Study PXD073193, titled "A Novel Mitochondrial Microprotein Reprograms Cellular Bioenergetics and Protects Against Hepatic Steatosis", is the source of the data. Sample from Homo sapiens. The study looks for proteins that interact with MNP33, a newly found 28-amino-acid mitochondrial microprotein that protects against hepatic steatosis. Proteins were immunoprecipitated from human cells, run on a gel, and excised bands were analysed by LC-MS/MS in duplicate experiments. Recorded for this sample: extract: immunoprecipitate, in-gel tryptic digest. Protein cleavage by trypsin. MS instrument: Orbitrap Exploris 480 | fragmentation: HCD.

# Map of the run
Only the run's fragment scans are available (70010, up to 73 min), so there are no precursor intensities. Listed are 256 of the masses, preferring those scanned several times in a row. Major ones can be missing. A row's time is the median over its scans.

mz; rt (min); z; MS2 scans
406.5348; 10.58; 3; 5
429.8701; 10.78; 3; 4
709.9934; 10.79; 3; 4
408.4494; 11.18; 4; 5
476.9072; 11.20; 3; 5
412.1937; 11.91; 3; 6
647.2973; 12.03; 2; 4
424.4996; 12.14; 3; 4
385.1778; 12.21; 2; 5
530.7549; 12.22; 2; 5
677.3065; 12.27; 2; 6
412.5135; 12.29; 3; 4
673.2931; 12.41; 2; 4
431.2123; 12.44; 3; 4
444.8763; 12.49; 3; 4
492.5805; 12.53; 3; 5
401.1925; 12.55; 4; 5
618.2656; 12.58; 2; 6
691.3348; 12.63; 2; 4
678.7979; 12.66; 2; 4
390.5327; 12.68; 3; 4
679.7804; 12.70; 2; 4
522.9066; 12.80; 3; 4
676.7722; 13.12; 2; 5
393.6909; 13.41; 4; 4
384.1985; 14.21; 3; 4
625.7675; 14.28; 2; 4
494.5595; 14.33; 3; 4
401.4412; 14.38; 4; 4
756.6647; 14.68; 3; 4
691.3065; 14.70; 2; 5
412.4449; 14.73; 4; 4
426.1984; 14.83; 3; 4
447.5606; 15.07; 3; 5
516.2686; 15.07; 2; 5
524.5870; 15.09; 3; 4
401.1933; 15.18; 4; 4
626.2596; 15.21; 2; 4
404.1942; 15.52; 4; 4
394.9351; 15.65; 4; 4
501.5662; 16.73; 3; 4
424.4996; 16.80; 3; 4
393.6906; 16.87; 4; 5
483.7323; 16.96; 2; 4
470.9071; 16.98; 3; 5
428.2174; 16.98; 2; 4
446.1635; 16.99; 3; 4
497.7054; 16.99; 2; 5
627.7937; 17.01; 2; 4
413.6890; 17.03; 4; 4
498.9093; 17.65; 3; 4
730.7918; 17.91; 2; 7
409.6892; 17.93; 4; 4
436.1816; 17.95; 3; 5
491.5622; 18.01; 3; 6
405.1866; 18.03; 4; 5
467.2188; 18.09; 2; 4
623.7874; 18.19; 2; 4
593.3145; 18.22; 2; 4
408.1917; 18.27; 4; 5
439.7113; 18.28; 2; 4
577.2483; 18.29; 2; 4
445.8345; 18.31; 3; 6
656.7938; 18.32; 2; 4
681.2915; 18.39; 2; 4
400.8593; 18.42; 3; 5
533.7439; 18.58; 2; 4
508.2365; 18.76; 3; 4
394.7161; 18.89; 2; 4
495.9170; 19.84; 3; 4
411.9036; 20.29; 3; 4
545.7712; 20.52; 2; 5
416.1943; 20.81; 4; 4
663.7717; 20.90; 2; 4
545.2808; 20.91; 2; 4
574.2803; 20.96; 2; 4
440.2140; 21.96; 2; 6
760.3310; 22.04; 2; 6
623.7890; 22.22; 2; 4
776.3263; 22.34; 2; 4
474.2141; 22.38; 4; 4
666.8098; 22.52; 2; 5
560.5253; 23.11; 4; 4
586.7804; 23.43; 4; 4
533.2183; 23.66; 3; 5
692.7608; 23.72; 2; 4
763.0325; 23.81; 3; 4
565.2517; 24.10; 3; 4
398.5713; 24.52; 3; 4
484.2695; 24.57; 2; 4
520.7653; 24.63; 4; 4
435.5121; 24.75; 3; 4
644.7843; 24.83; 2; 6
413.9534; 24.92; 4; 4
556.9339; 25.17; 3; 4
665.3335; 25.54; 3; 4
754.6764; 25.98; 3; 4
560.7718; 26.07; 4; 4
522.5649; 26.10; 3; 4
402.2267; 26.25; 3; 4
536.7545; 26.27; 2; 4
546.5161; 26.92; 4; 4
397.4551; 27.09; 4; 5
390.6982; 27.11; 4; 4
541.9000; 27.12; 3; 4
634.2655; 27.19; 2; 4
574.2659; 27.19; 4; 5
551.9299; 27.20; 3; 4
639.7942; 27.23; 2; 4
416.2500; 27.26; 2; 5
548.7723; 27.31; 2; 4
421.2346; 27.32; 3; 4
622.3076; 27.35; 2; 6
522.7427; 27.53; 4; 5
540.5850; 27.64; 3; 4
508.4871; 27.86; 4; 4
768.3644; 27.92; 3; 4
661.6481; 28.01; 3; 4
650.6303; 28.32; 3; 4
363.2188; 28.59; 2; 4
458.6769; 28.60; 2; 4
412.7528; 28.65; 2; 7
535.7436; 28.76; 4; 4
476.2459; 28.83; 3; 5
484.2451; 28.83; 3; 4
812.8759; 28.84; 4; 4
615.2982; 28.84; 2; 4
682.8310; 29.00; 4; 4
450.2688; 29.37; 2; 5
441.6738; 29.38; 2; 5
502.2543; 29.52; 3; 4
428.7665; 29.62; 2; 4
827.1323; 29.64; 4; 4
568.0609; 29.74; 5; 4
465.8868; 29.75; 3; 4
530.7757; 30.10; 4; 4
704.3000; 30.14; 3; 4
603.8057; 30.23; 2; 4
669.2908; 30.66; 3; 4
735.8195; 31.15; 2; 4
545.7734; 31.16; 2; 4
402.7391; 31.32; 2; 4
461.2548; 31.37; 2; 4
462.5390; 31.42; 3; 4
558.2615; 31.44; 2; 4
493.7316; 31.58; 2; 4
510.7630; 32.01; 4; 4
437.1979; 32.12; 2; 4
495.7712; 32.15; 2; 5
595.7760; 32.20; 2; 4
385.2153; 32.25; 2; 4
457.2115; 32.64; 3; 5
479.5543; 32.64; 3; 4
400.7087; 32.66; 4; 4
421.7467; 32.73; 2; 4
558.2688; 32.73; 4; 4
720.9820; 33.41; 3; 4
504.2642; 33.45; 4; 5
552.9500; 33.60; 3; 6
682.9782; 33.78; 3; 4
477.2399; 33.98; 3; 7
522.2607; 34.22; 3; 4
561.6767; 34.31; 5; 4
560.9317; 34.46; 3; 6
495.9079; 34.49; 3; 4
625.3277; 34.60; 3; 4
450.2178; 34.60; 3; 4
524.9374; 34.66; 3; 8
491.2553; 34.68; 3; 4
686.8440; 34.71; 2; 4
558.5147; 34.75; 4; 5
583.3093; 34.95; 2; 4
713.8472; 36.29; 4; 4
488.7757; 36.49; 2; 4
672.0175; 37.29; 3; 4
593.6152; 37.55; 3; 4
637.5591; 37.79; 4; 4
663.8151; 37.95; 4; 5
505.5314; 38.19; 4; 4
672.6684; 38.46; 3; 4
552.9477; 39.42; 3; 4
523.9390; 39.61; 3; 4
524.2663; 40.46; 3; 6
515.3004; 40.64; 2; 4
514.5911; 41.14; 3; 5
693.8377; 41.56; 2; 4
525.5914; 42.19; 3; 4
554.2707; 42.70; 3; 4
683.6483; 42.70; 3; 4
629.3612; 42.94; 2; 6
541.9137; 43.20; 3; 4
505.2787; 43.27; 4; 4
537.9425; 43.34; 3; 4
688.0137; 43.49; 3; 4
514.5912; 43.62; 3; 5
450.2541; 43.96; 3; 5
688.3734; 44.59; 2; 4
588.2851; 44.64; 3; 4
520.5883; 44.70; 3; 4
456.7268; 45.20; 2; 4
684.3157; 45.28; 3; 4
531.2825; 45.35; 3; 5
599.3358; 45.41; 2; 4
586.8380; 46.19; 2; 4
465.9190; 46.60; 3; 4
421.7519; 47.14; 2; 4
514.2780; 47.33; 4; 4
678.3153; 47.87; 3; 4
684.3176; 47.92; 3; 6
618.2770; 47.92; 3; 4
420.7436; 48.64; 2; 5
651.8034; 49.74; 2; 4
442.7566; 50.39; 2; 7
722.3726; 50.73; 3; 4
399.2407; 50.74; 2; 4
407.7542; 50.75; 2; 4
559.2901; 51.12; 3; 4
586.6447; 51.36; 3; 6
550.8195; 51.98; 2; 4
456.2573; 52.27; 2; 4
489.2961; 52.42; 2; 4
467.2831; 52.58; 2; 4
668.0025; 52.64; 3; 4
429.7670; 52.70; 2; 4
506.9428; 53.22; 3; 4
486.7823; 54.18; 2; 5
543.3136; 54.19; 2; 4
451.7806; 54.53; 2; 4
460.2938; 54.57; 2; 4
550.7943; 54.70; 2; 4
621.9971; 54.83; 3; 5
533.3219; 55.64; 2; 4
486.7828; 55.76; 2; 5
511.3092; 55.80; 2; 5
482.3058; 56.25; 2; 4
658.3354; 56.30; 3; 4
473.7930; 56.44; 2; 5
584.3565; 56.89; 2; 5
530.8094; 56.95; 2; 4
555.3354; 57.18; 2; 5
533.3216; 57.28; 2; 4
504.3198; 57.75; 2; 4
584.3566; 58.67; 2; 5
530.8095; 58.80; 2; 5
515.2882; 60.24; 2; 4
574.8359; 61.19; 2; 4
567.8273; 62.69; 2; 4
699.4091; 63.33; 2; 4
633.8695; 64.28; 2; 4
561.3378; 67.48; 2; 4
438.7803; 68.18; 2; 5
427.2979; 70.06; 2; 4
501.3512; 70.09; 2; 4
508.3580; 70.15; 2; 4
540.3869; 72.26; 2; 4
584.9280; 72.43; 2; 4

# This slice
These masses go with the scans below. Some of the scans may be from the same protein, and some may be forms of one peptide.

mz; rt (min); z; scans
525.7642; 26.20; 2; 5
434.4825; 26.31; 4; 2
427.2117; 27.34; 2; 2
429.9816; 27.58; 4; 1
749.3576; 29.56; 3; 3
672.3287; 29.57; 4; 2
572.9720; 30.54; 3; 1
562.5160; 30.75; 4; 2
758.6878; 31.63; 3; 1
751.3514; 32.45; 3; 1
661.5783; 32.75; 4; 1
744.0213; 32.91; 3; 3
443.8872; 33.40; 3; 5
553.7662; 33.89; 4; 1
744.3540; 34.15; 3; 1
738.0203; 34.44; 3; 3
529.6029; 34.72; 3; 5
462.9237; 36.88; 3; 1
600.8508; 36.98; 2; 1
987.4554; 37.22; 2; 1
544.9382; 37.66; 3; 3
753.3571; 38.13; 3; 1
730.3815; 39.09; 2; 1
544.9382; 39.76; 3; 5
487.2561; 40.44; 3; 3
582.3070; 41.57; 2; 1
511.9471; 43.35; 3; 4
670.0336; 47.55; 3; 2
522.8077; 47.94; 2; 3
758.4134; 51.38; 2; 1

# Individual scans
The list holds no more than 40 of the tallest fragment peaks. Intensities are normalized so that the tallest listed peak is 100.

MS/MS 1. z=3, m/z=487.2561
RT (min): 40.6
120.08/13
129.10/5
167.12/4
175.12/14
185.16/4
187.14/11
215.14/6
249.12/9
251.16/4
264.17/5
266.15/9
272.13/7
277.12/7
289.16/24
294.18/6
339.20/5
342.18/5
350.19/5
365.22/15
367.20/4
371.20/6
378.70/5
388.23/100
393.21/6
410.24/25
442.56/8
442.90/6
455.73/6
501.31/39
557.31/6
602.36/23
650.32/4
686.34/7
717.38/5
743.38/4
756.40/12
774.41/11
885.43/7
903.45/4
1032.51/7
Call: AE(-h2o)VKFEGDTLVNR [0.60]; alternatively AEVKFE(-h2o)GDTLVNR [0.10]; alternatively none of these [0.30]
Protein: Green fluorescent protein (GFP, P42212, Aequorea victoria), if the peptide is right
Fragment ions, assuming the first:
- imm F, 120.08
- y1, 175.12
- internal TL-CO, 187.14
- internal TL, 215.14
- internal FE-CO, 249.12
- y4++, 251.16
- y2-NH3, 272.13
- internal FE, 277.12
- y2, 289.16
- internal E(-h2o)VK, 339.20
- y6-H2O++, 350.19
- y3-NH3, 371.20
- y7-H2O++, 378.70
- y3, 388.23
- b4-NH3, 393.21
- b4, 410.24
- y4, 501.31
- b5, 557.31
- y5, 602.36
- b6, 686.34
- y6, 717.38
- y7-H2O, 756.40
- y7, 774.41
- y8-H2O, 885.43
- y8, 903.45
- y9-H2O, 1032.51

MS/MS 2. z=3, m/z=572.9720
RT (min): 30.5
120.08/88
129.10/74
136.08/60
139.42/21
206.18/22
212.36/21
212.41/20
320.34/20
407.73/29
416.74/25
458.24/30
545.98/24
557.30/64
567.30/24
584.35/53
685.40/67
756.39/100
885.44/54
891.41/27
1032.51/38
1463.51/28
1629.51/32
Call: TRAEVKFEGDT(-h2o)LVNR [0.35]; alternatively none of these [0.65]
Protein: Green fluorescent protein (GFP, P42212, Aequorea victoria), if the peptide is right
Fragment ions:
- imm F, 120.08
- b7-H2O++, 407.73
- b7++, 416.74
- b4, 458.24
- b5, 557.30
- prec-NH3+++, 567.30
- y5, 584.35
- b6, 685.40
- y7, 756.39
- y8, 885.44
- y9, 1032.51

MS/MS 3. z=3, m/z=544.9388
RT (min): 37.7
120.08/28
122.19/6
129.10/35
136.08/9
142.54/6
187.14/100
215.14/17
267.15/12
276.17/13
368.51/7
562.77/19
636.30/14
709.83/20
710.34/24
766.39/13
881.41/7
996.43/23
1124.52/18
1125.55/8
Call: TIFFKDDGNYK(fo)TR [0.75]; alternatively none of these [0.25]
Protein: Green fluorescent protein (GFP, P42212, Aequorea victoria), if the peptide is right
Fragment ions:
- imm F, 120.08
- imm Y, 136.08
- a2, 187.14
- b2, 215.14
- y2, 276.17
- y9++, 562.77
- y10++, 636.30
- y11++, 709.83
- y11++ M+1, 710.34
- y6, 766.39
- y7, 881.41
- y8, 996.43
- y9, 1124.52

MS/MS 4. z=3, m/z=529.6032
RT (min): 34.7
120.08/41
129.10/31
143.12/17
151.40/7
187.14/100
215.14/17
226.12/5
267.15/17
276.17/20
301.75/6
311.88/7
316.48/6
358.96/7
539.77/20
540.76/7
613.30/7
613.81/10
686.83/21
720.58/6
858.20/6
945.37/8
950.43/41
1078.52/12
Call: TIFFKD(-h2o)DGNYKTR [0.20]; alternatively TIFFKDD(-h2o)GNYKTR [0.15]; alternatively none of these [0.65]
Protein: Green fluorescent protein (GFP, P42212, Aequorea victoria), if the peptide is right
Fragment ions, assuming the first:
- imm F, 120.08
- a2, 187.14
- b2, 215.14
- internal KD(-h2o), 226.12
- y2, 276.17
- y9++, 539.77
- y10++, 613.30
- y10++ M+1, 613.81
- y11++, 686.83
- y8, 950.43
- y9, 1078.52

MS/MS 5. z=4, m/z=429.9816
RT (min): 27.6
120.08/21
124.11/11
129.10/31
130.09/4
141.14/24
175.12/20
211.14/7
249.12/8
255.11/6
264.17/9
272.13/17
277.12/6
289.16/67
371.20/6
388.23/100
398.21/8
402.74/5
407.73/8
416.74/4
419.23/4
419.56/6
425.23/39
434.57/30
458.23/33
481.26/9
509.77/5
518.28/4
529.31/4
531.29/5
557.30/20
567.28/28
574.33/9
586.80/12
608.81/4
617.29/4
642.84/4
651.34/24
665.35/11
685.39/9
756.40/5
Call: TRAEVKFEGDT(-h2o)LVNR [0.80]; alternatively TRAEVKFEGD(-h2o)TLVNR [0.10]
Protein: Green fluorescent protein (GFP, P42212, Aequorea victoria)
Fragment ions, assuming the first:
- imm F, 120.08
- y1, 175.12
- internal FE-CO, 249.12
- y2-NH3, 272.13
- internal FE, 277.12
- y2, 289.16
- y3-NH3, 371.20
- y3, 388.23
- b7-H2O++, 407.73
- b7++, 416.74
- b4, 458.23
- b8++, 481.26
- b9++, 509.77
- a5, 529.31
- b5, 557.30
- b10++, 567.28
- b11++, 608.81
- b12++, 665.35
- b6, 685.39
- y7, 756.40

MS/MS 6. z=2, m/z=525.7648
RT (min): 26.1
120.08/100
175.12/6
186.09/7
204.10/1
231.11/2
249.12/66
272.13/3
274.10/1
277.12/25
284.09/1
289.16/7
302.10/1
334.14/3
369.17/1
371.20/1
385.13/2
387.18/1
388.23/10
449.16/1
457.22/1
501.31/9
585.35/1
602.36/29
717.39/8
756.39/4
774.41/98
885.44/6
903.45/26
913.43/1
Call: FEGDTLVNR [0.99]
Protein: Green fluorescent protein (GFP, P42212, Aequorea victoria)
Fragment ions:
- imm F, 120.08
- y1, 175.12
- a2, 249.12
- y2-NH3, 272.13
- internal GDT, 274.10
- b2, 277.12
- internal EGD-H2O, 284.09
- y2, 289.16
- internal EGD, 302.10
- b3, 334.14
- y3-NH3, 371.20
- internal GDTL, 387.18
- y3, 388.23
- b4, 449.16
- y4, 501.31
- y5, 602.36
- y6, 717.39
- y7-H2O, 756.39
- y7, 774.41
- y8-H2O, 885.44
- y8, 903.45

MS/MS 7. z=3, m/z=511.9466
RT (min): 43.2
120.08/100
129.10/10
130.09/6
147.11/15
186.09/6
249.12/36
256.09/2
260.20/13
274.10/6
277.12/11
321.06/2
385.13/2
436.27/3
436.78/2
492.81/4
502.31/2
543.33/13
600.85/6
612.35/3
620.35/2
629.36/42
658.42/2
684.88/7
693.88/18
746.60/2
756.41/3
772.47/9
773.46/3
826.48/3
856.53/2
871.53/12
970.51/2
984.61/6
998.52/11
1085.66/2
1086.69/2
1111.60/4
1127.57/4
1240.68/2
Relative to scan 6, this peptide measures about 483.30 Da heavier. Shared peaks include that scan's b2. Moved by the same mass: that scan's y1 to 658.42 (y5 here), y2 to 772.47 (y6 here), y3 to 871.53 (y7 here), y4 to 984.61 (y8 here), y5 to 1085.66 (y9 here).
Call: FEGDTLVNRIELK [0.99]
Protein: Green fluorescent protein (GFP, P42212, Aequorea victoria)
Fragment ions:
- imm F, 120.08
- y1-H2O, 129.10
- y1-NH3, 130.09
- y1, 147.11
- a2, 249.12
- internal GDT-H2O, 256.09
- y2, 260.20
- internal GDT, 274.10
- b2, 277.12
- y7++, 436.27
- y8++, 492.81
- y4, 502.31
- y9++, 543.33
- y10++, 600.85
- y11-H2O++, 620.35
- y11++, 629.36
- y5, 658.42
- y12-H2O++, 684.88
- y12++, 693.88
- y6, 772.47
- y7, 871.53
- y8, 984.61
- y9, 1085.66
- b10-H2O, 1127.57
- y11-NH3, 1240.68

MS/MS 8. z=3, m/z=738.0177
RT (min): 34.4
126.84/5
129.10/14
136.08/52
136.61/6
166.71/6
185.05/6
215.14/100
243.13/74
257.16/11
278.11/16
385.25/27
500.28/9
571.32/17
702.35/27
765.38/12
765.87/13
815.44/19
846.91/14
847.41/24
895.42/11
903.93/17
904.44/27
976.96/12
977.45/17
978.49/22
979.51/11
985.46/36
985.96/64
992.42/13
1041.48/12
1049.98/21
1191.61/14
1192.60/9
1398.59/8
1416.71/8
Call: unknown

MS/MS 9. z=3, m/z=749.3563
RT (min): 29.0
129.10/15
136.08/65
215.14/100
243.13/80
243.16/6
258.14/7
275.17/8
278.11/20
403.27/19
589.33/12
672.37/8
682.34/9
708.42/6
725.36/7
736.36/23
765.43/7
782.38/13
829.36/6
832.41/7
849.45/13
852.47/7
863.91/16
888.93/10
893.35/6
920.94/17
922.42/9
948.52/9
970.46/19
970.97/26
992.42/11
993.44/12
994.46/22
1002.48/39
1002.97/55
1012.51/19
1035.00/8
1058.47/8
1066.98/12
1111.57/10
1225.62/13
Call: LEYNYNSHNVYIM(ox)ADKQK [0.99]
Protein: Green fluorescent protein (GFP, P42212, Aequorea victoria)
Fragment ions:
- y1-H2O, 129.10
- imm Y, 136.08
- a2, 215.14
- b2, 243.13
- y2-NH3, 258.14
- y2, 275.17
- internal YN, 278.11
- y3, 403.27
- y5, 589.33
- y6-CH4SO, 672.37
- y12++, 725.36
- y6, 736.36
- y13++, 782.38
- b13++, 829.36
- y7-NH3, 832.41
- y7, 849.45
- y14++, 863.91
- y15-CH4SO++, 888.93
- y15++, 920.94
- y8-CH4SO, 948.52
- y16++, 1002.48
- y8, 1012.51
- y17-NH3++, 1058.47
- y17++, 1066.98
- y9, 1111.57
- y10, 1225.62

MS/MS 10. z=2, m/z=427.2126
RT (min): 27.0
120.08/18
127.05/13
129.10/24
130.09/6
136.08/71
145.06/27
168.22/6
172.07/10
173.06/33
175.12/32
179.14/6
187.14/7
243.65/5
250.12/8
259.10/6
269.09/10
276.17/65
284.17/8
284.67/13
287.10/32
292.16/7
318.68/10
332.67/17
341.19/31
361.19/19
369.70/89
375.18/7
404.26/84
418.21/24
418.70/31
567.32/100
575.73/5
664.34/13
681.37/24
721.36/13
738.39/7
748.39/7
Call: DGNYKTR [0.99]
Protein: Green fluorescent protein (GFP, P42212, Aequorea victoria)
Fragment ions:
- imm Y, 136.08
- a2, 145.06
- internal GN, 172.07
- b2, 173.06
- y1, 175.12
- a3, 259.10
- b3-H2O, 269.09
- y2, 276.17
- y4++, 284.17
- b3, 287.10
- internal YK, 292.16
- y5-NH3++, 332.67
- y5++, 341.19
- y6-NH3++, 361.19
- y6++, 369.70
- y3, 404.26
- prec-H2O++, 418.21
- prec-NH3++, 418.70
- y4, 567.32
- y5-NH3, 664.34
- y5, 681.37
- y6-NH3, 721.36
- y6, 738.39

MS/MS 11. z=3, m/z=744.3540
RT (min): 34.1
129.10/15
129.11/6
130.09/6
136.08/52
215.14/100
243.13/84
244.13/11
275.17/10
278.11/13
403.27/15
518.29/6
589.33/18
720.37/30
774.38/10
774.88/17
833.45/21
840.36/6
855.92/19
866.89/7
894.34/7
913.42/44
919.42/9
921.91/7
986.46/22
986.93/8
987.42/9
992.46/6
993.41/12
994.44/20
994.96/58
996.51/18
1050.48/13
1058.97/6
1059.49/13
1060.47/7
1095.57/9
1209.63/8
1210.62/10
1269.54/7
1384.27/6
Relative to scan 9, the neutral mass is about 15.01 Da lighter. Shared peaks include that scan's b2, y2, y3 and y5. Shifted by that mass, divided by the ion's charge: that scan's y15++ to 913.42, y16++ to 994.96, y17++ to 1059.49.
Call: LEYN(deam)YNSHNVYIMADKQK [0.95]
Protein: Green fluorescent protein (GFP, P42212, Aequorea victoria)
Fragment ions:
- y1-H2O, 129.10
- y1-NH3, 130.09
- imm Y, 136.08
- a2, 215.14
- b2, 243.13
- y2, 275.17
- internal YN, 278.11
- y3, 403.27
- y4, 518.29
- y5, 589.33
- y6, 720.37
- y13++, 774.38
- y13++ M+1, 774.88
- y7, 833.45
- y14++, 855.92
- y15++, 913.42
- y16-NH3++, 986.46
- y16++, 994.96
- y8, 996.51
- y17-H2O++, 1050.48
- y17++, 1059.49
- y9, 1095.57
- y10, 1209.63

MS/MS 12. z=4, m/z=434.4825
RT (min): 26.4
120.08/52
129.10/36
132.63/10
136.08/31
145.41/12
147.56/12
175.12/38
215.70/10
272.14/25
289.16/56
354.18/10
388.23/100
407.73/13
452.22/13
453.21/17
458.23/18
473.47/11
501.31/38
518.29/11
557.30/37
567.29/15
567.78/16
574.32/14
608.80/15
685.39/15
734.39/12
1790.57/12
Against scan 6, this peptide measures about 684.39 Da heavier. Shared peaks include that scan's y1, y2, y3 and y4.
Call: TRAEVKFEGDTLVNR [0.99]
Protein: Green fluorescent protein (GFP, P42212, Aequorea victoria)
Fragment ions:
- imm F, 120.08
- y1, 175.12
- y2-NH3, 272.14
- y2, 289.16
- y3, 388.23
- b7-H2O++, 407.73
- b4, 458.23
- y4, 501.31
- b5, 557.30
- b10++, 567.29
- b11-H2O++, 608.80
- b6, 685.39

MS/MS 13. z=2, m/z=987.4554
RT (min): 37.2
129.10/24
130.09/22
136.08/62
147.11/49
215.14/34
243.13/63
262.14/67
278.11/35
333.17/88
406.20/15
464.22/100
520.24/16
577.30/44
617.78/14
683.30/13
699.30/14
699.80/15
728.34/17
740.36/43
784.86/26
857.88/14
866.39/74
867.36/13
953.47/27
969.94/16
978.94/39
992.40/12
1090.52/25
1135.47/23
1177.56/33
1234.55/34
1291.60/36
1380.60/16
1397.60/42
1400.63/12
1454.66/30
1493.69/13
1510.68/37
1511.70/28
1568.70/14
Against scan 11, this peptide measures about 257.14 Da lighter. The peaks in common include scan 11's b2. Moved by the same mass, divided by the ion's charge: scan 11's y15++ to 784.86 (y13++ here), y16++ to 866.39 (y14++ here).
Call: LEYNYNSHNVYIMADK [0.99]
Protein: Green fluorescent protein (GFP, P42212, Aequorea victoria)
Fragment ions:
- y1-H2O, 129.10
- y1-NH3, 130.09
- imm Y, 136.08
- y1, 147.11
- a2, 215.14
- b2, 243.13
- y2, 262.14
- internal YN, 278.11
- y3, 333.17
- b3, 406.20
- y4, 464.22
- b4, 520.24
- y5, 577.30
- b10++, 617.78
- b5, 683.30
- b11++, 699.30
- b11++ M+1, 699.80
- y6, 740.36
- y13++, 784.86
- y14-NH3++, 857.88
- y14++, 866.39
- y8, 953.47
- prec-NH3++, 978.94
- y9, 1090.52
- b9, 1135.47
- y10, 1177.56
- b10, 1234.55
- y11, 1291.60
- b11, 1397.60
- y12, 1454.66
- b12, 1510.68
- y13, 1568.70

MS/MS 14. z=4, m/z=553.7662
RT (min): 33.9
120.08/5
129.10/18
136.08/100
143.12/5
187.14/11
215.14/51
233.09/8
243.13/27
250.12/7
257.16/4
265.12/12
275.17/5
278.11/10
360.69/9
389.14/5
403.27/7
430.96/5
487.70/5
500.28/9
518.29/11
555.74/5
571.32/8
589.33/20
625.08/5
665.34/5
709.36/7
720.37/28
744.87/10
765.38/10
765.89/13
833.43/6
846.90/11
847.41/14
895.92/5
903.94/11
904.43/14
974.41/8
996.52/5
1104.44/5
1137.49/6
Compared with scan 11, this peptide measures about 19.00 Da lighter. Recurring here: scan 11's b2, y2, y3, y4, y5, y6 and y8. Shifted by that mass, divided by the ion's charge: that scan's y15++ to 903.94.
Call: LEYNYNS(-h2o)HNVYIMADKQK [0.80]; alternatively none of these [0.20]
Protein: Green fluorescent protein (GFP, P42212, Aequorea victoria), if the peptide is right
Fragment ions:
- y1-H2O, 129.10
- imm Y, 136.08
- a2, 215.14
- b2, 243.13
- internal YN-CO, 250.12
- y2-H2O, 257.16
- y2, 275.17
- internal YN, 278.11
- y6++, 360.69
- y3, 403.27
- y4-H2O, 500.28
- y4, 518.29
- y5-H2O, 571.32
- y5, 589.33
- y11-NH3++, 665.34
- y6, 720.37
- y13++, 765.38
- y14++, 846.90
- y14++ M+1, 847.41
- y15++, 903.94
- y8, 996.52

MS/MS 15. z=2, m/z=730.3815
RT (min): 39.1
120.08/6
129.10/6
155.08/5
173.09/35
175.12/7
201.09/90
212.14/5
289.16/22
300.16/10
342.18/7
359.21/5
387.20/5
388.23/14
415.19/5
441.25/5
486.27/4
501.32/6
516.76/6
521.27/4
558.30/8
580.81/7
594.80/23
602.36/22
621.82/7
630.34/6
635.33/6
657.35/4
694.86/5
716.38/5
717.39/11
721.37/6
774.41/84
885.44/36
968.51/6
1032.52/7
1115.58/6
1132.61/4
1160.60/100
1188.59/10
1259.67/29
Against scan 12, the neutral mass is about 275.15 Da lighter. Shared peaks include scan 12's y1, y2, y3 and y4.
Call: AEVKFE(-h2o)GDTLVNR [0.90]
Protein: Green fluorescent protein (GFP, P42212, Aequorea victoria)
Fragment ions:
- imm F, 120.08
- a2, 173.09
- y1, 175.12
- b2, 201.09
- y2, 289.16
- b3, 300.16
- internal KFE(-h2o), 387.20
- y3, 388.23
- internal VKFE(-h2o), 486.27
- y4, 501.32
- y9++, 516.76
- b5-NH3, 558.30
- y10++, 580.81
- y5, 602.36
- y11-NH3++, 621.82
- y11++, 630.34
- y12++, 694.86
- y6, 717.39
- prec-H2O++, 721.37
- y7, 774.41
- y8, 885.44
- y9, 1032.52
- y10, 1160.60
- y11, 1259.67

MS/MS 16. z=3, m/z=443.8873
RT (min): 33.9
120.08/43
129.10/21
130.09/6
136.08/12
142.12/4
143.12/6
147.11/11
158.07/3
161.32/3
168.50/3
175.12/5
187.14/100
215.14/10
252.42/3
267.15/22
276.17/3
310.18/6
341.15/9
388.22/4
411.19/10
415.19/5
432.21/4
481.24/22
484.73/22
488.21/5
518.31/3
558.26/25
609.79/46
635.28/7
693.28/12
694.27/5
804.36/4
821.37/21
Call: TIFFKD(-h2o)DGNYK [0.45]; alternatively TIFFKDD(-h2o)GNYK [0.45]
Protein: Green fluorescent protein (GFP, P42212, Aequorea victoria)
Fragment ions, assuming the first:
- imm F, 120.08
- y1-H2O, 129.10
- y1-NH3, 130.09
- imm Y, 136.08
- y1, 147.11
- a2, 187.14
- b2, 215.14
- y2, 310.18
- internal KD(-h2o)D, 341.15
- y7++, 411.19
- y4, 481.24
- y8++, 484.73
- y9++, 558.26
- y6, 693.28
- y7-NH3, 804.36
- y7, 821.37

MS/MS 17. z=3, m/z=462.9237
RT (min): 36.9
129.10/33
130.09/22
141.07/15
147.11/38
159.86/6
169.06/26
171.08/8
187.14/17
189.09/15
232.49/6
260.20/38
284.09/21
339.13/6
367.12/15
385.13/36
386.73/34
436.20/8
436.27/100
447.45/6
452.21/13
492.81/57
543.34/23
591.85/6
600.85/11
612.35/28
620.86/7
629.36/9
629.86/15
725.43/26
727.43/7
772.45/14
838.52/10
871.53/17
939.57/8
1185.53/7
Relative to scan 7, this peptide measures about 147.07 Da lighter. The peaks in common include scan 7's y1, y2, y7, y7++, y8++, y9++, y10++ and y11++.
Call: EGDTLVNRIELK [0.99]
Protein: Green fluorescent protein (GFP, P42212, Aequorea victoria)
Fragment ions:
- y1-H2O, 129.10
- y1-NH3, 130.09
- y1, 147.11
- b2-H2O, 169.06
- y2, 260.20
- b3-H2O, 284.09
- b4-H2O, 385.13
- y6++, 386.73
- y7++, 436.27
- y8++, 492.81
- y9++, 543.34
- y10++, 600.85
- y11++, 629.36
- y7, 871.53

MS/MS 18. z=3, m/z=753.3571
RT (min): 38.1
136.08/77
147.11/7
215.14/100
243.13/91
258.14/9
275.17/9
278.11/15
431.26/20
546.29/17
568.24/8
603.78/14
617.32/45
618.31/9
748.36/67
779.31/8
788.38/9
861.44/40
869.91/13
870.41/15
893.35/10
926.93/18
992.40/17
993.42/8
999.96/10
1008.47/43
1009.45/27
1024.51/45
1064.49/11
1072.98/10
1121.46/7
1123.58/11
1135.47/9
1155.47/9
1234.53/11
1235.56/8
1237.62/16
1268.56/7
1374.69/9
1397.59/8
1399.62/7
Relative to scan 9, the neutral mass is about 12.00 Da heavier. Shared peaks include that scan's b2 and y2. Moved by the same mass: that scan's y6 to 748.36, y7 to 861.44, y8 to 1024.51, y9 to 1123.58, y10 to 1237.62.
Call: LEYNYNSHNVYIMADK(fo)QK [0.90]
Protein: Green fluorescent protein (GFP, P42212, Aequorea victoria)
Fragment ions:
- imm Y, 136.08
- y1, 147.11
- a2, 215.14
- b2, 243.13
- y2-NH3, 258.14
- y2, 275.17
- internal YN, 278.11
- y3, 431.26
- y4, 546.29
- b9++, 568.24
- y5, 617.32
- y6, 748.36
- y13++, 788.38
- y7, 861.44
- y14++, 869.91
- y14++ M+1, 870.41
- y15++, 926.93
- y16-NH3++, 999.96
- y16++, 1008.47
- y8, 1024.51
- y17-NH3++, 1064.49
- y17++, 1072.98
- y9, 1123.58
- b9, 1135.47
- b10, 1234.53
- y10, 1237.62
- y11, 1374.69
- b11, 1397.59

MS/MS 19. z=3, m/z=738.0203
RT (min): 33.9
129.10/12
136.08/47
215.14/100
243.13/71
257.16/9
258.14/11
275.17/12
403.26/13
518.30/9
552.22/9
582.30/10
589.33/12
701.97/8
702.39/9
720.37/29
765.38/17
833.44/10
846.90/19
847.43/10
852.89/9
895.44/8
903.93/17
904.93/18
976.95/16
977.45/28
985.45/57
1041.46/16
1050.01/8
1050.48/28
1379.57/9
Against scan 11, the neutral mass is about 19.00 Da lighter. Shared peaks include scan 11's b2, y2, y3, y4, y5 and y6. Moved by the same mass, divided by the ion's charge: scan 11's y15++ to 903.93, y16++ to 985.45.
Call: LEYNYNS(-h2o)HNVYIMADKQK [0.80]; alternatively none of these [0.20]
Protein: Green fluorescent protein (GFP, P42212, Aequorea victoria), if the peptide is right
Fragment ions:
- y1-H2O, 129.10
- imm Y, 136.08
- a2, 215.14
- b2, 243.13
- y2-H2O, 257.16
- y2-NH3, 258.14
- y2, 275.17
- y3, 403.26
- y4, 518.30
- y5, 589.33
- y6, 720.37
- y13++, 765.38
- y14++, 846.90
- y15++, 903.93
- y16-NH3++, 976.95
- y16-NH3++ M+1, 977.45
- y16++, 985.45
- y17-NH3++, 1041.46

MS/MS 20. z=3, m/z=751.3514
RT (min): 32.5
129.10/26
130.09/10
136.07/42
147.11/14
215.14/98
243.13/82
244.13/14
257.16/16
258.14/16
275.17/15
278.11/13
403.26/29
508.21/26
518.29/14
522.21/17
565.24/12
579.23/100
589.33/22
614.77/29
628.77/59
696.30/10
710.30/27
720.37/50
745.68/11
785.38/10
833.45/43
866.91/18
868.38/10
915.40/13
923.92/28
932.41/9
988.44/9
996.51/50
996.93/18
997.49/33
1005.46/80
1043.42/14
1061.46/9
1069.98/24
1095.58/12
Call: unknown

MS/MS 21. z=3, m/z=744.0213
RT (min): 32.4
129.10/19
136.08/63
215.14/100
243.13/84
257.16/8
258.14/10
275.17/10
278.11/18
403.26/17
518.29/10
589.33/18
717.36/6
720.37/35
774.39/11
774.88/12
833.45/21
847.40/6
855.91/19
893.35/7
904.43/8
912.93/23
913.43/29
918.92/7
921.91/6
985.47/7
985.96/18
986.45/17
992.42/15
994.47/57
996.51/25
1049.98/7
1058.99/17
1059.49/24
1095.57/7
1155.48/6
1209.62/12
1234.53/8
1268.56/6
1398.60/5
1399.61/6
Relative to scan 11, the neutral mass is about 1.00 Da lighter. Recurring here: scan 11's y5, y6, y7, y8, y9, y10, y13++ and y14++. Shifted by that mass, divided by the ion's charge: that scan's y15++ to 912.93, y16++ to 994.47, y17++ to 1058.99.
Call: LEYNYNSHNVYIMADKQK [0.99]
Protein: Green fluorescent protein (GFP, P42212, Aequorea victoria)
Fragment ions:
- y1-H2O, 129.10
- imm Y, 136.08
- a2, 215.14
- b2, 243.13
- y2-H2O, 257.16
- y2-NH3, 258.14
- y2, 275.17
- internal YN, 278.11
- y3, 403.26
- y4, 518.29
- y5, 589.33
- y12++, 717.36
- y6, 720.37
- y13++, 774.39
- y7, 833.45
- y14-NH3++, 847.40
- y14++, 855.91
- y15-NH3++, 904.43
- y15++, 912.93
- y15++ M+1, 913.43
- y16-H2O++, 985.47
- y16-NH3++, 985.96
- y16++, 994.47
- y8, 996.51
- y17-H2O++, 1049.98
- y17++, 1058.99
- y17++ M+1, 1059.49
- y9, 1095.57
- y10, 1209.62
- b10, 1234.53

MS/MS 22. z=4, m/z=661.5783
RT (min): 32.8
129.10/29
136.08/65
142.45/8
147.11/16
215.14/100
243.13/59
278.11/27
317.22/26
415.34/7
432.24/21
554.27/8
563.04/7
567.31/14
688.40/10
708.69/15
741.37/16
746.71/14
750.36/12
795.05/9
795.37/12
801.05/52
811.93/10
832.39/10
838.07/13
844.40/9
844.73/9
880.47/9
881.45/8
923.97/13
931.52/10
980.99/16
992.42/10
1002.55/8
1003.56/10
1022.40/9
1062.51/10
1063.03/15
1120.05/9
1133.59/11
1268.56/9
Compared with scan 21, the neutral mass is about 413.24 Da heavier. Shared peaks include scan 21's b2. Shifted by that mass, divided by the ion's charge: that scan's y4 to 931.52 (y8 here), y6 to 1133.59 (y10 here), y12++ to 923.97 (y16++ here), y13++ to 980.99 (y17++ here), y14++ to 1062.51 (y18++ here).
Call: LEYNYNSHNVYIMADKQKN(deam)GIK [0.98]
Protein: Green fluorescent protein (GFP, P42212, Aequorea victoria)
Fragment ions:
- y1-H2O, 129.10
- imm Y, 136.08
- y1, 147.11
- a2, 215.14
- b2, 243.13
- internal YN, 278.11
- y3, 317.22
- y4, 432.24
- y10++, 567.31
- y6, 688.40
- y18+++, 708.69
- y19+++, 746.71
- b20+++, 795.37
- y20+++, 801.05
- y14++, 811.93
- y15++, 880.47
- y16++, 923.97
- y8, 931.52
- y17++, 980.99
- y9, 1002.55
- y18++, 1062.51
- y10, 1133.59

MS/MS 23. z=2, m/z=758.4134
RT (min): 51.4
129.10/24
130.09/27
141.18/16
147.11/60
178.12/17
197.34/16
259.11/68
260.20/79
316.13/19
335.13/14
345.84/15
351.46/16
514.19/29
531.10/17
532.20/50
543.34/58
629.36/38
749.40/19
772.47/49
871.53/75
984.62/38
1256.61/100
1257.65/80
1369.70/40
Against scan 7, this peptide measures about 18.01 Da lighter. Recurring here: that scan's y1, y2, y6, y7, y8, y9++ and y11++. Moved by the same mass: that scan's b2 to 259.11.
Call: FE(-h2o)GDTLVNRIELK [0.90]
Protein: Green fluorescent protein (GFP, P42212, Aequorea victoria)
Fragment ions:
- y1-H2O, 129.10
- y1-NH3, 130.09
- y1, 147.11
- b2, 259.11
- y2, 260.20
- b3, 316.13
- b5-H2O, 514.19
- b5, 532.20
- y9++, 543.34
- y11++, 629.36
- prec-H2O++, 749.40
- y6, 772.47
- y7, 871.53
- y8, 984.62
- b11, 1256.61
- b12, 1369.70

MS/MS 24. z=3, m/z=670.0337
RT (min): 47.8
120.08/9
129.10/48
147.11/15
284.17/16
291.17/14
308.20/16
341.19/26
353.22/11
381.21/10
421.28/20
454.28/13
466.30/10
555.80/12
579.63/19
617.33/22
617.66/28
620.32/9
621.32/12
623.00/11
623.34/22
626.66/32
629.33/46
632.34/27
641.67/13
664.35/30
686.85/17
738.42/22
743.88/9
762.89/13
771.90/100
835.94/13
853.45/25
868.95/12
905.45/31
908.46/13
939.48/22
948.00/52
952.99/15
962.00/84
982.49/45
Call: IE(-h2o)LKGIDFKEDGNILGHK [0.85]; alternatively none of these [0.15]
Protein: Green fluorescent protein (GFP, P42212, Aequorea victoria)
Fragment ions:
- imm F, 120.08
- y1-H2O, 129.10
- y1, 147.11
- y2, 284.17
- y3, 341.19
- internal E(-h2o)LK, 353.22
- y4, 454.28
- b4, 466.30
- y10++, 555.80
- y11-H2O++, 620.32
- y11++, 629.33
- y17+++, 632.34
- b12++, 664.35
- y12++, 686.85
- y7, 738.42
- y14-H2O++, 762.89
- y14++, 771.90
- y15++, 835.94
- y8, 853.45
- y17-NH3++, 939.48
- y17++, 948.00
- y9, 982.49

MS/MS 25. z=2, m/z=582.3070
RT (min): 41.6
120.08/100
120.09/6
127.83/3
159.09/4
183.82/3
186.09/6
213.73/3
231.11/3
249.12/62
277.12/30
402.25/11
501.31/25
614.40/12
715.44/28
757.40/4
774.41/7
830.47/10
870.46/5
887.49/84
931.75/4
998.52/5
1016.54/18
Against scan 6, this peptide measures about 113.08 Da heavier. Shared peaks include scan 6's b2. Moved by the same mass: that scan's y2 to 402.25 (y3 here), y3 to 501.31 (y4 here), y4 to 614.40 (y5 here), y5 to 715.44 (y6 here), y6 to 830.47 (y7 here).
Call: FEGDTLVNRI [0.99]
Protein: Green fluorescent protein (GFP, P42212, Aequorea victoria)
Fragment ions:
- imm F, 120.08
- a2, 249.12
- b2, 277.12
- y3, 402.25
- y4, 501.31
- y5, 614.40
- y6, 715.44
- y7, 830.47
- y8-NH3, 870.46
- y8, 887.49
- y9-H2O, 998.52
- y9, 1016.54

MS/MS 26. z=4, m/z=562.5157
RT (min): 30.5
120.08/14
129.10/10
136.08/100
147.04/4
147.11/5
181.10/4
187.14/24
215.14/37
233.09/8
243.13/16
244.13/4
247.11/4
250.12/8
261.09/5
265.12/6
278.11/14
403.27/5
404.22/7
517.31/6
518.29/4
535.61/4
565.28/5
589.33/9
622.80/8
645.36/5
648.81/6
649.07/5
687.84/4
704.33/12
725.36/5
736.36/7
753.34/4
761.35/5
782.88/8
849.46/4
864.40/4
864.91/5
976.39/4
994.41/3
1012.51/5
Relative to scan 9, this peptide measures about 0.99 Da heavier. The peaks in common include that scan's b2, y3, y5, y6, y7, y8 and y12++. Moved by the same mass, divided by the ion's charge: scan 9's y13++ to 782.88, y14++ to 864.40.
Call: LEYNYN(deam)SHNVYIM(ox)ADKQK [0.85]; alternatively LEYNYNSHN(deam)VYIM(ox)ADKQK [0.10]
Protein: Green fluorescent protein (GFP, P42212, Aequorea victoria)
Fragment ions, assuming the first:
- y1-H2O, 129.10
- imm Y, 136.08
- y1, 147.11
- a2, 215.14
- b2, 243.13
- internal YN-CO, 250.12
- internal YN, 278.11
- y3, 403.27
- y4, 518.29
- y5, 589.33
- y12++, 725.36
- y6, 736.36
- y13++, 782.88
- y7, 849.46
- y14++, 864.40
- y8, 1012.51

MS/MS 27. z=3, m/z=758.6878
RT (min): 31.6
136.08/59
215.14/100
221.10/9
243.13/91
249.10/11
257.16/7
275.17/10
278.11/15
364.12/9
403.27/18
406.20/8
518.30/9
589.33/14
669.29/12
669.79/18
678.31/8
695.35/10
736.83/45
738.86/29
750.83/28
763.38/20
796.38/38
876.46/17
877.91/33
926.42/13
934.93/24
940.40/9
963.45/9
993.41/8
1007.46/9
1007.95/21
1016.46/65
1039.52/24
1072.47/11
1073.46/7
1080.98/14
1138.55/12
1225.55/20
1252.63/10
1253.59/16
Against scan 18, the neutral mass is about 15.99 Da heavier. The peaks in common include scan 18's b2 and y2. Shifted by that mass, divided by the ion's charge: scan 18's y13++ to 796.38, y14++ to 877.91, y15++ to 934.93, y16++ to 1016.46, y17++ to 1080.98.
Call: LEYNYNS(fo)HNVYIM(ox)ADKQK [0.80]; alternatively none of these [0.20]
Protein: Green fluorescent protein (GFP, P42212, Aequorea victoria), if the peptide is right
Fragment ions:
- imm Y, 136.08
- a2, 215.14
- b2, 243.13
- y2-H2O, 257.16
- y2, 275.17
- internal YN, 278.11
- y3, 403.27
- b3, 406.20
- y4, 518.30
- y5, 589.33
- y13++, 796.38
- y14++, 877.91
- y15-NH3++, 926.42
- y15++, 934.93
- y16-H2O++, 1007.46
- y16-NH3++, 1007.95
- y16++, 1016.46
- y17-NH3++, 1072.47
- y17++, 1080.98

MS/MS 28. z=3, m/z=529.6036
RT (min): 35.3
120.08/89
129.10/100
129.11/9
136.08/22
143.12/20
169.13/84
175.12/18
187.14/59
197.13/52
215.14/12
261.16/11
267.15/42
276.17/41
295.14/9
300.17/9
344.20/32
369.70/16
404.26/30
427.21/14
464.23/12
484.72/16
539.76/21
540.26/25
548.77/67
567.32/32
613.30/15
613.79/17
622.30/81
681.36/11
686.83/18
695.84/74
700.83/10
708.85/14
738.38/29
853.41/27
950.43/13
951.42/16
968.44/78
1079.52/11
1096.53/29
Relative to scan 10, this peptide measures about 733.38 Da heavier. The peaks in common include that scan's y1, y2, y3, y4, y5, y6 and y6++.
Call: T(-h2o)IFFKDDGNYKTR [0.85]; alternatively none of these [0.15]
Protein: Green fluorescent protein (GFP, P42212, Aequorea victoria)
Fragment ions:
- imm F, 120.08
- imm R, 129.11
- imm Y, 136.08
- a2, 169.13
- y1, 175.12
- b2, 197.13
- internal IF, 261.16
- internal FF-CO, 267.15
- y2, 276.17
- internal FF, 295.14
- b3, 344.20
- y6++, 369.70
- y3, 404.26
- y7++, 427.21
- y11+++, 464.23
- y8++, 484.72
- y9-H2O++, 539.76
- y9-NH3++, 540.26
- y9++, 548.77
- y4, 567.32
- y10-H2O++, 613.30
- y10-NH3++, 613.79
- y10++, 622.30
- y5, 681.36
- y11-H2O++, 686.83
- y11++, 695.84
- y6, 738.38
- y7, 853.41
- y8-H2O, 950.43
- y8, 968.44
- y9-NH3, 1079.52
- y9, 1096.53

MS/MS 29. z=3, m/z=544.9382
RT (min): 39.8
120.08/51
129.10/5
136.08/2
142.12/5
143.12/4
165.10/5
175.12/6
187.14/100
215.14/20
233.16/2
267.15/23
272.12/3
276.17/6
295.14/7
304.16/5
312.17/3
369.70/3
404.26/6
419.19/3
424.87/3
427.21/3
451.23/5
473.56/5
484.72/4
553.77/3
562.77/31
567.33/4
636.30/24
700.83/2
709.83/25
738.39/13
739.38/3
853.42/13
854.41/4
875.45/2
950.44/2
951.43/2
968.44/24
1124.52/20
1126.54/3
Against scan 28, this peptide measures about 46.00 Da heavier. Shared peaks include that scan's y3, y4, y6, y6++, y7, y7++, y8 and y8++.
Call: TIFFK(fo)DDGNYKTR [0.90]
Protein: Green fluorescent protein (GFP, P42212, Aequorea victoria)
Fragment ions:
- imm F, 120.08
- imm Y, 136.08
- y1, 175.12
- a2, 187.14
- b2, 215.14
- internal FF-CO, 267.15
- internal K(fo)D, 272.12
- y2, 276.17
- internal FF, 295.14
- internal FK(fo), 304.16
- y6++, 369.70
- y3, 404.26
- internal FK(fo)D, 419.19
- y7++, 427.21
- internal FFK(fo), 451.23
- y11+++, 473.56
- y8++, 484.72
- y9-H2O++, 553.77
- y9++, 562.77
- y4, 567.33
- y10++, 636.30
- y11-H2O++, 700.83
- y11++, 709.83
- y6, 738.39
- y7, 853.42
- y8-H2O, 950.44
- y8, 968.44
- y9, 1124.52

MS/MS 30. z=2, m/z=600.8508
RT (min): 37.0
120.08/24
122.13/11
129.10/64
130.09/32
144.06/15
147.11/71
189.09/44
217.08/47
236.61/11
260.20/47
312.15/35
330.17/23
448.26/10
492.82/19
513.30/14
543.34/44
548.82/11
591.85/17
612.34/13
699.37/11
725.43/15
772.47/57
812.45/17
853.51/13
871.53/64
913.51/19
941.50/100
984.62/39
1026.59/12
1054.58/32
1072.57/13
Compared with scan 17, this peptide measures about 186.06 Da lighter. The peaks in common include that scan's y1, y2, y7, y8++ and y9++.
Call: DTLVNRIELK [0.99]
Protein: Green fluorescent protein (GFP, P42212, Aequorea victoria)
Fragment ions:
- y1-H2O, 129.10
- y1-NH3, 130.09
- y1, 147.11
- a2, 189.09
- b2, 217.08
- y2, 260.20
- b3-H2O, 312.15
- b3, 330.17
- y8++, 492.82
- y9++, 543.34
- prec-H2O++, 591.85
- b6, 699.37
- y6, 772.47
- b7, 812.45
- y7-H2O, 853.51
- y7, 871.53
- a8, 913.51
- b8, 941.50
- y8, 984.62
- a9, 1026.59
- b9, 1054.58

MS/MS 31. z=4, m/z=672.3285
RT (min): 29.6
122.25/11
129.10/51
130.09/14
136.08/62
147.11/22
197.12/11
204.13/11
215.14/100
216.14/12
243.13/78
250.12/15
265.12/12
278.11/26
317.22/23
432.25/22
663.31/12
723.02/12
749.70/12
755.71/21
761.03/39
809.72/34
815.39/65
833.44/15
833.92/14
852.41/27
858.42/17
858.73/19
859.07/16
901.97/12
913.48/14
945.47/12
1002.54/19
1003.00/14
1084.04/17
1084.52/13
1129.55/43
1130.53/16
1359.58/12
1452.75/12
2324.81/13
Against scan 18, the neutral mass is about 428.24 Da heavier. Recurring here: scan 18's b2 and y1. Moved by the same mass, divided by the ion's charge: that scan's y8 to 1452.75 (y12 here), y14++ to 1084.04 (y18++ here).
Call: LEYNYNSHNVYIM(ox)ADKQK(fo)NGIK [0.50]; alternatively LEYNYNSHNVYIM(ox)ADK(fo)QKNGIK [0.30]; alternatively none of these [0.20]
Protein: Green fluorescent protein (GFP, P42212, Aequorea victoria), if the peptide is right
Fragment ions, assuming the first:
- y1-H2O, 129.10
- y1-NH3, 130.09
- imm Y, 136.08
- y1, 147.11
- a2, 215.14
- y4++, 216.14
- b2, 243.13
- internal YN, 278.11
- y3, 317.22
- y18+++, 723.02
- y19+++, 761.03
- b20+++, 809.72
- y20+++, 815.39
- y14++, 833.44
- y21+++, 858.42
- y15++, 901.97
- y16-CH4SO++, 913.48
- y16++, 945.47
- y18++, 1084.04
- y12, 1452.75

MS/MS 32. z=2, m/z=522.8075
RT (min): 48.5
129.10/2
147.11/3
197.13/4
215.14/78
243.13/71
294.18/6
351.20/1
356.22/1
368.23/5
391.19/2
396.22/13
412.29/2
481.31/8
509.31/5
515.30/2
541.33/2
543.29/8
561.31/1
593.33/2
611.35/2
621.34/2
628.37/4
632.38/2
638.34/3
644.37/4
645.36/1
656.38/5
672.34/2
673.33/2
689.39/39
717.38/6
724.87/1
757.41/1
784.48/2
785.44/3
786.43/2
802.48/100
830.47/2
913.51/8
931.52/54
Call: IELKGID(-h2o)FK [0.90]
Protein: Green fluorescent protein (GFP, P42212, Aequorea victoria)
Fragment ions:
- y1-H2O, 129.10
- y1, 147.11
- a2, 215.14
- b2, 243.13
- y2, 294.18
- b3, 356.22
- y3, 391.19
- internal KGID(-h2o), 396.22
- internal LKGI, 412.29
- b5, 541.33
- y5-H2O, 543.29
- y5, 561.31
- y6, 689.39
- y7-H2O, 784.48
- y7, 802.48
- y8-H2O, 913.51
- y8, 931.52

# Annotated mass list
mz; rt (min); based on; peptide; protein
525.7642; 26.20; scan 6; FEGDTLVNR; GFP
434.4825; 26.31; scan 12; TRAEVKFEGDTLVNR; GFP
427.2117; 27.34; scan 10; DGNYKTR; GFP
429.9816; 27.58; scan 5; TRAEVKFEGDT(-h2o)LVNR (site uncertain); GFP
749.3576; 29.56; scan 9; LEYNYNSHNVYIM(ox)ADKQK; GFP
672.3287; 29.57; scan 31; LEYNYNSHNVYIM(ox)ADKQK(fo)NGIK (uncertain); GFP, if the peptide is right
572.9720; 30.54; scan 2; TRAEVKFEGDT(-h2o)LVNR (only a guess); GFP, if the peptide is right
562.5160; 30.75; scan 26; LEYNYN(deam)SHNVYIM(ox)ADKQK (site uncertain); GFP
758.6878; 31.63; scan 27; LEYNYNS(fo)HNVYIM(ox)ADKQK (uncertain); GFP, if the peptide is right
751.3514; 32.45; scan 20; unknown; -
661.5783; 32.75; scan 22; LEYNYNSHNVYIMADKQKN(deam)GIK; GFP
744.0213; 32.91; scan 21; LEYNYNSHNVYIMADKQK; GFP
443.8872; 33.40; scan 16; TIFFKD(-h2o)DGNYK (site uncertain); GFP
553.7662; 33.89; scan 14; LEYNYNS(-h2o)HNVYIMADKQK (uncertain); GFP, if the peptide is right
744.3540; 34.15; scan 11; LEYN(deam)YNSHNVYIMADKQK; GFP
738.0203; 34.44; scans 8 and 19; LEYNYNS(-h2o)HNVYIMADKQK (uncertain); GFP, if the peptide is right
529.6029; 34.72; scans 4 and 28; T(-h2o)IFFKDDGNYKTR; GFP
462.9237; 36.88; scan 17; EGDTLVNRIELK; GFP
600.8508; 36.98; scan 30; DTLVNRIELK; GFP
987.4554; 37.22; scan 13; LEYNYNSHNVYIMADK; GFP
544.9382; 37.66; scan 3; TIFFKDDGNYK(fo)TR (uncertain); GFP, if the peptide is right
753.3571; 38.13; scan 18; LEYNYNSHNVYIMADK(fo)QK; GFP
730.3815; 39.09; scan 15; AEVKFE(-h2o)GDTLVNR; GFP
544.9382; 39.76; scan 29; TIFFK(fo)DDGNYKTR; GFP
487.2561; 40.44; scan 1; AE(-h2o)VKFEGDTLVNR (uncertain); GFP, if the peptide is right
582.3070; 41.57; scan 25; FEGDTLVNRI; GFP
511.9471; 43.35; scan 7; FEGDTLVNRIELK; GFP
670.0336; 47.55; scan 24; IE(-h2o)LKGIDFKEDGNILGHK; GFP
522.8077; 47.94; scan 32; IELKGID(-h2o)FK; GFP
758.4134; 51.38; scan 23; FE(-h2o)GDTLVNRIELK; GFP

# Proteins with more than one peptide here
- Scans 5, 6, 7, 9, 10, 11, 12, 13, 15, 16, 17, 18, 21, 22, 23, 24, 25, 26, 28, 29, 30 and 32: 15 peptides of Green fluorescent protein (GFP, P42212, Aequorea victoria). These scans cover residues 97-162 of its 238 residues. Scans 1, 2, 3, 4, 14, 19, 27 and 31 may belong here too.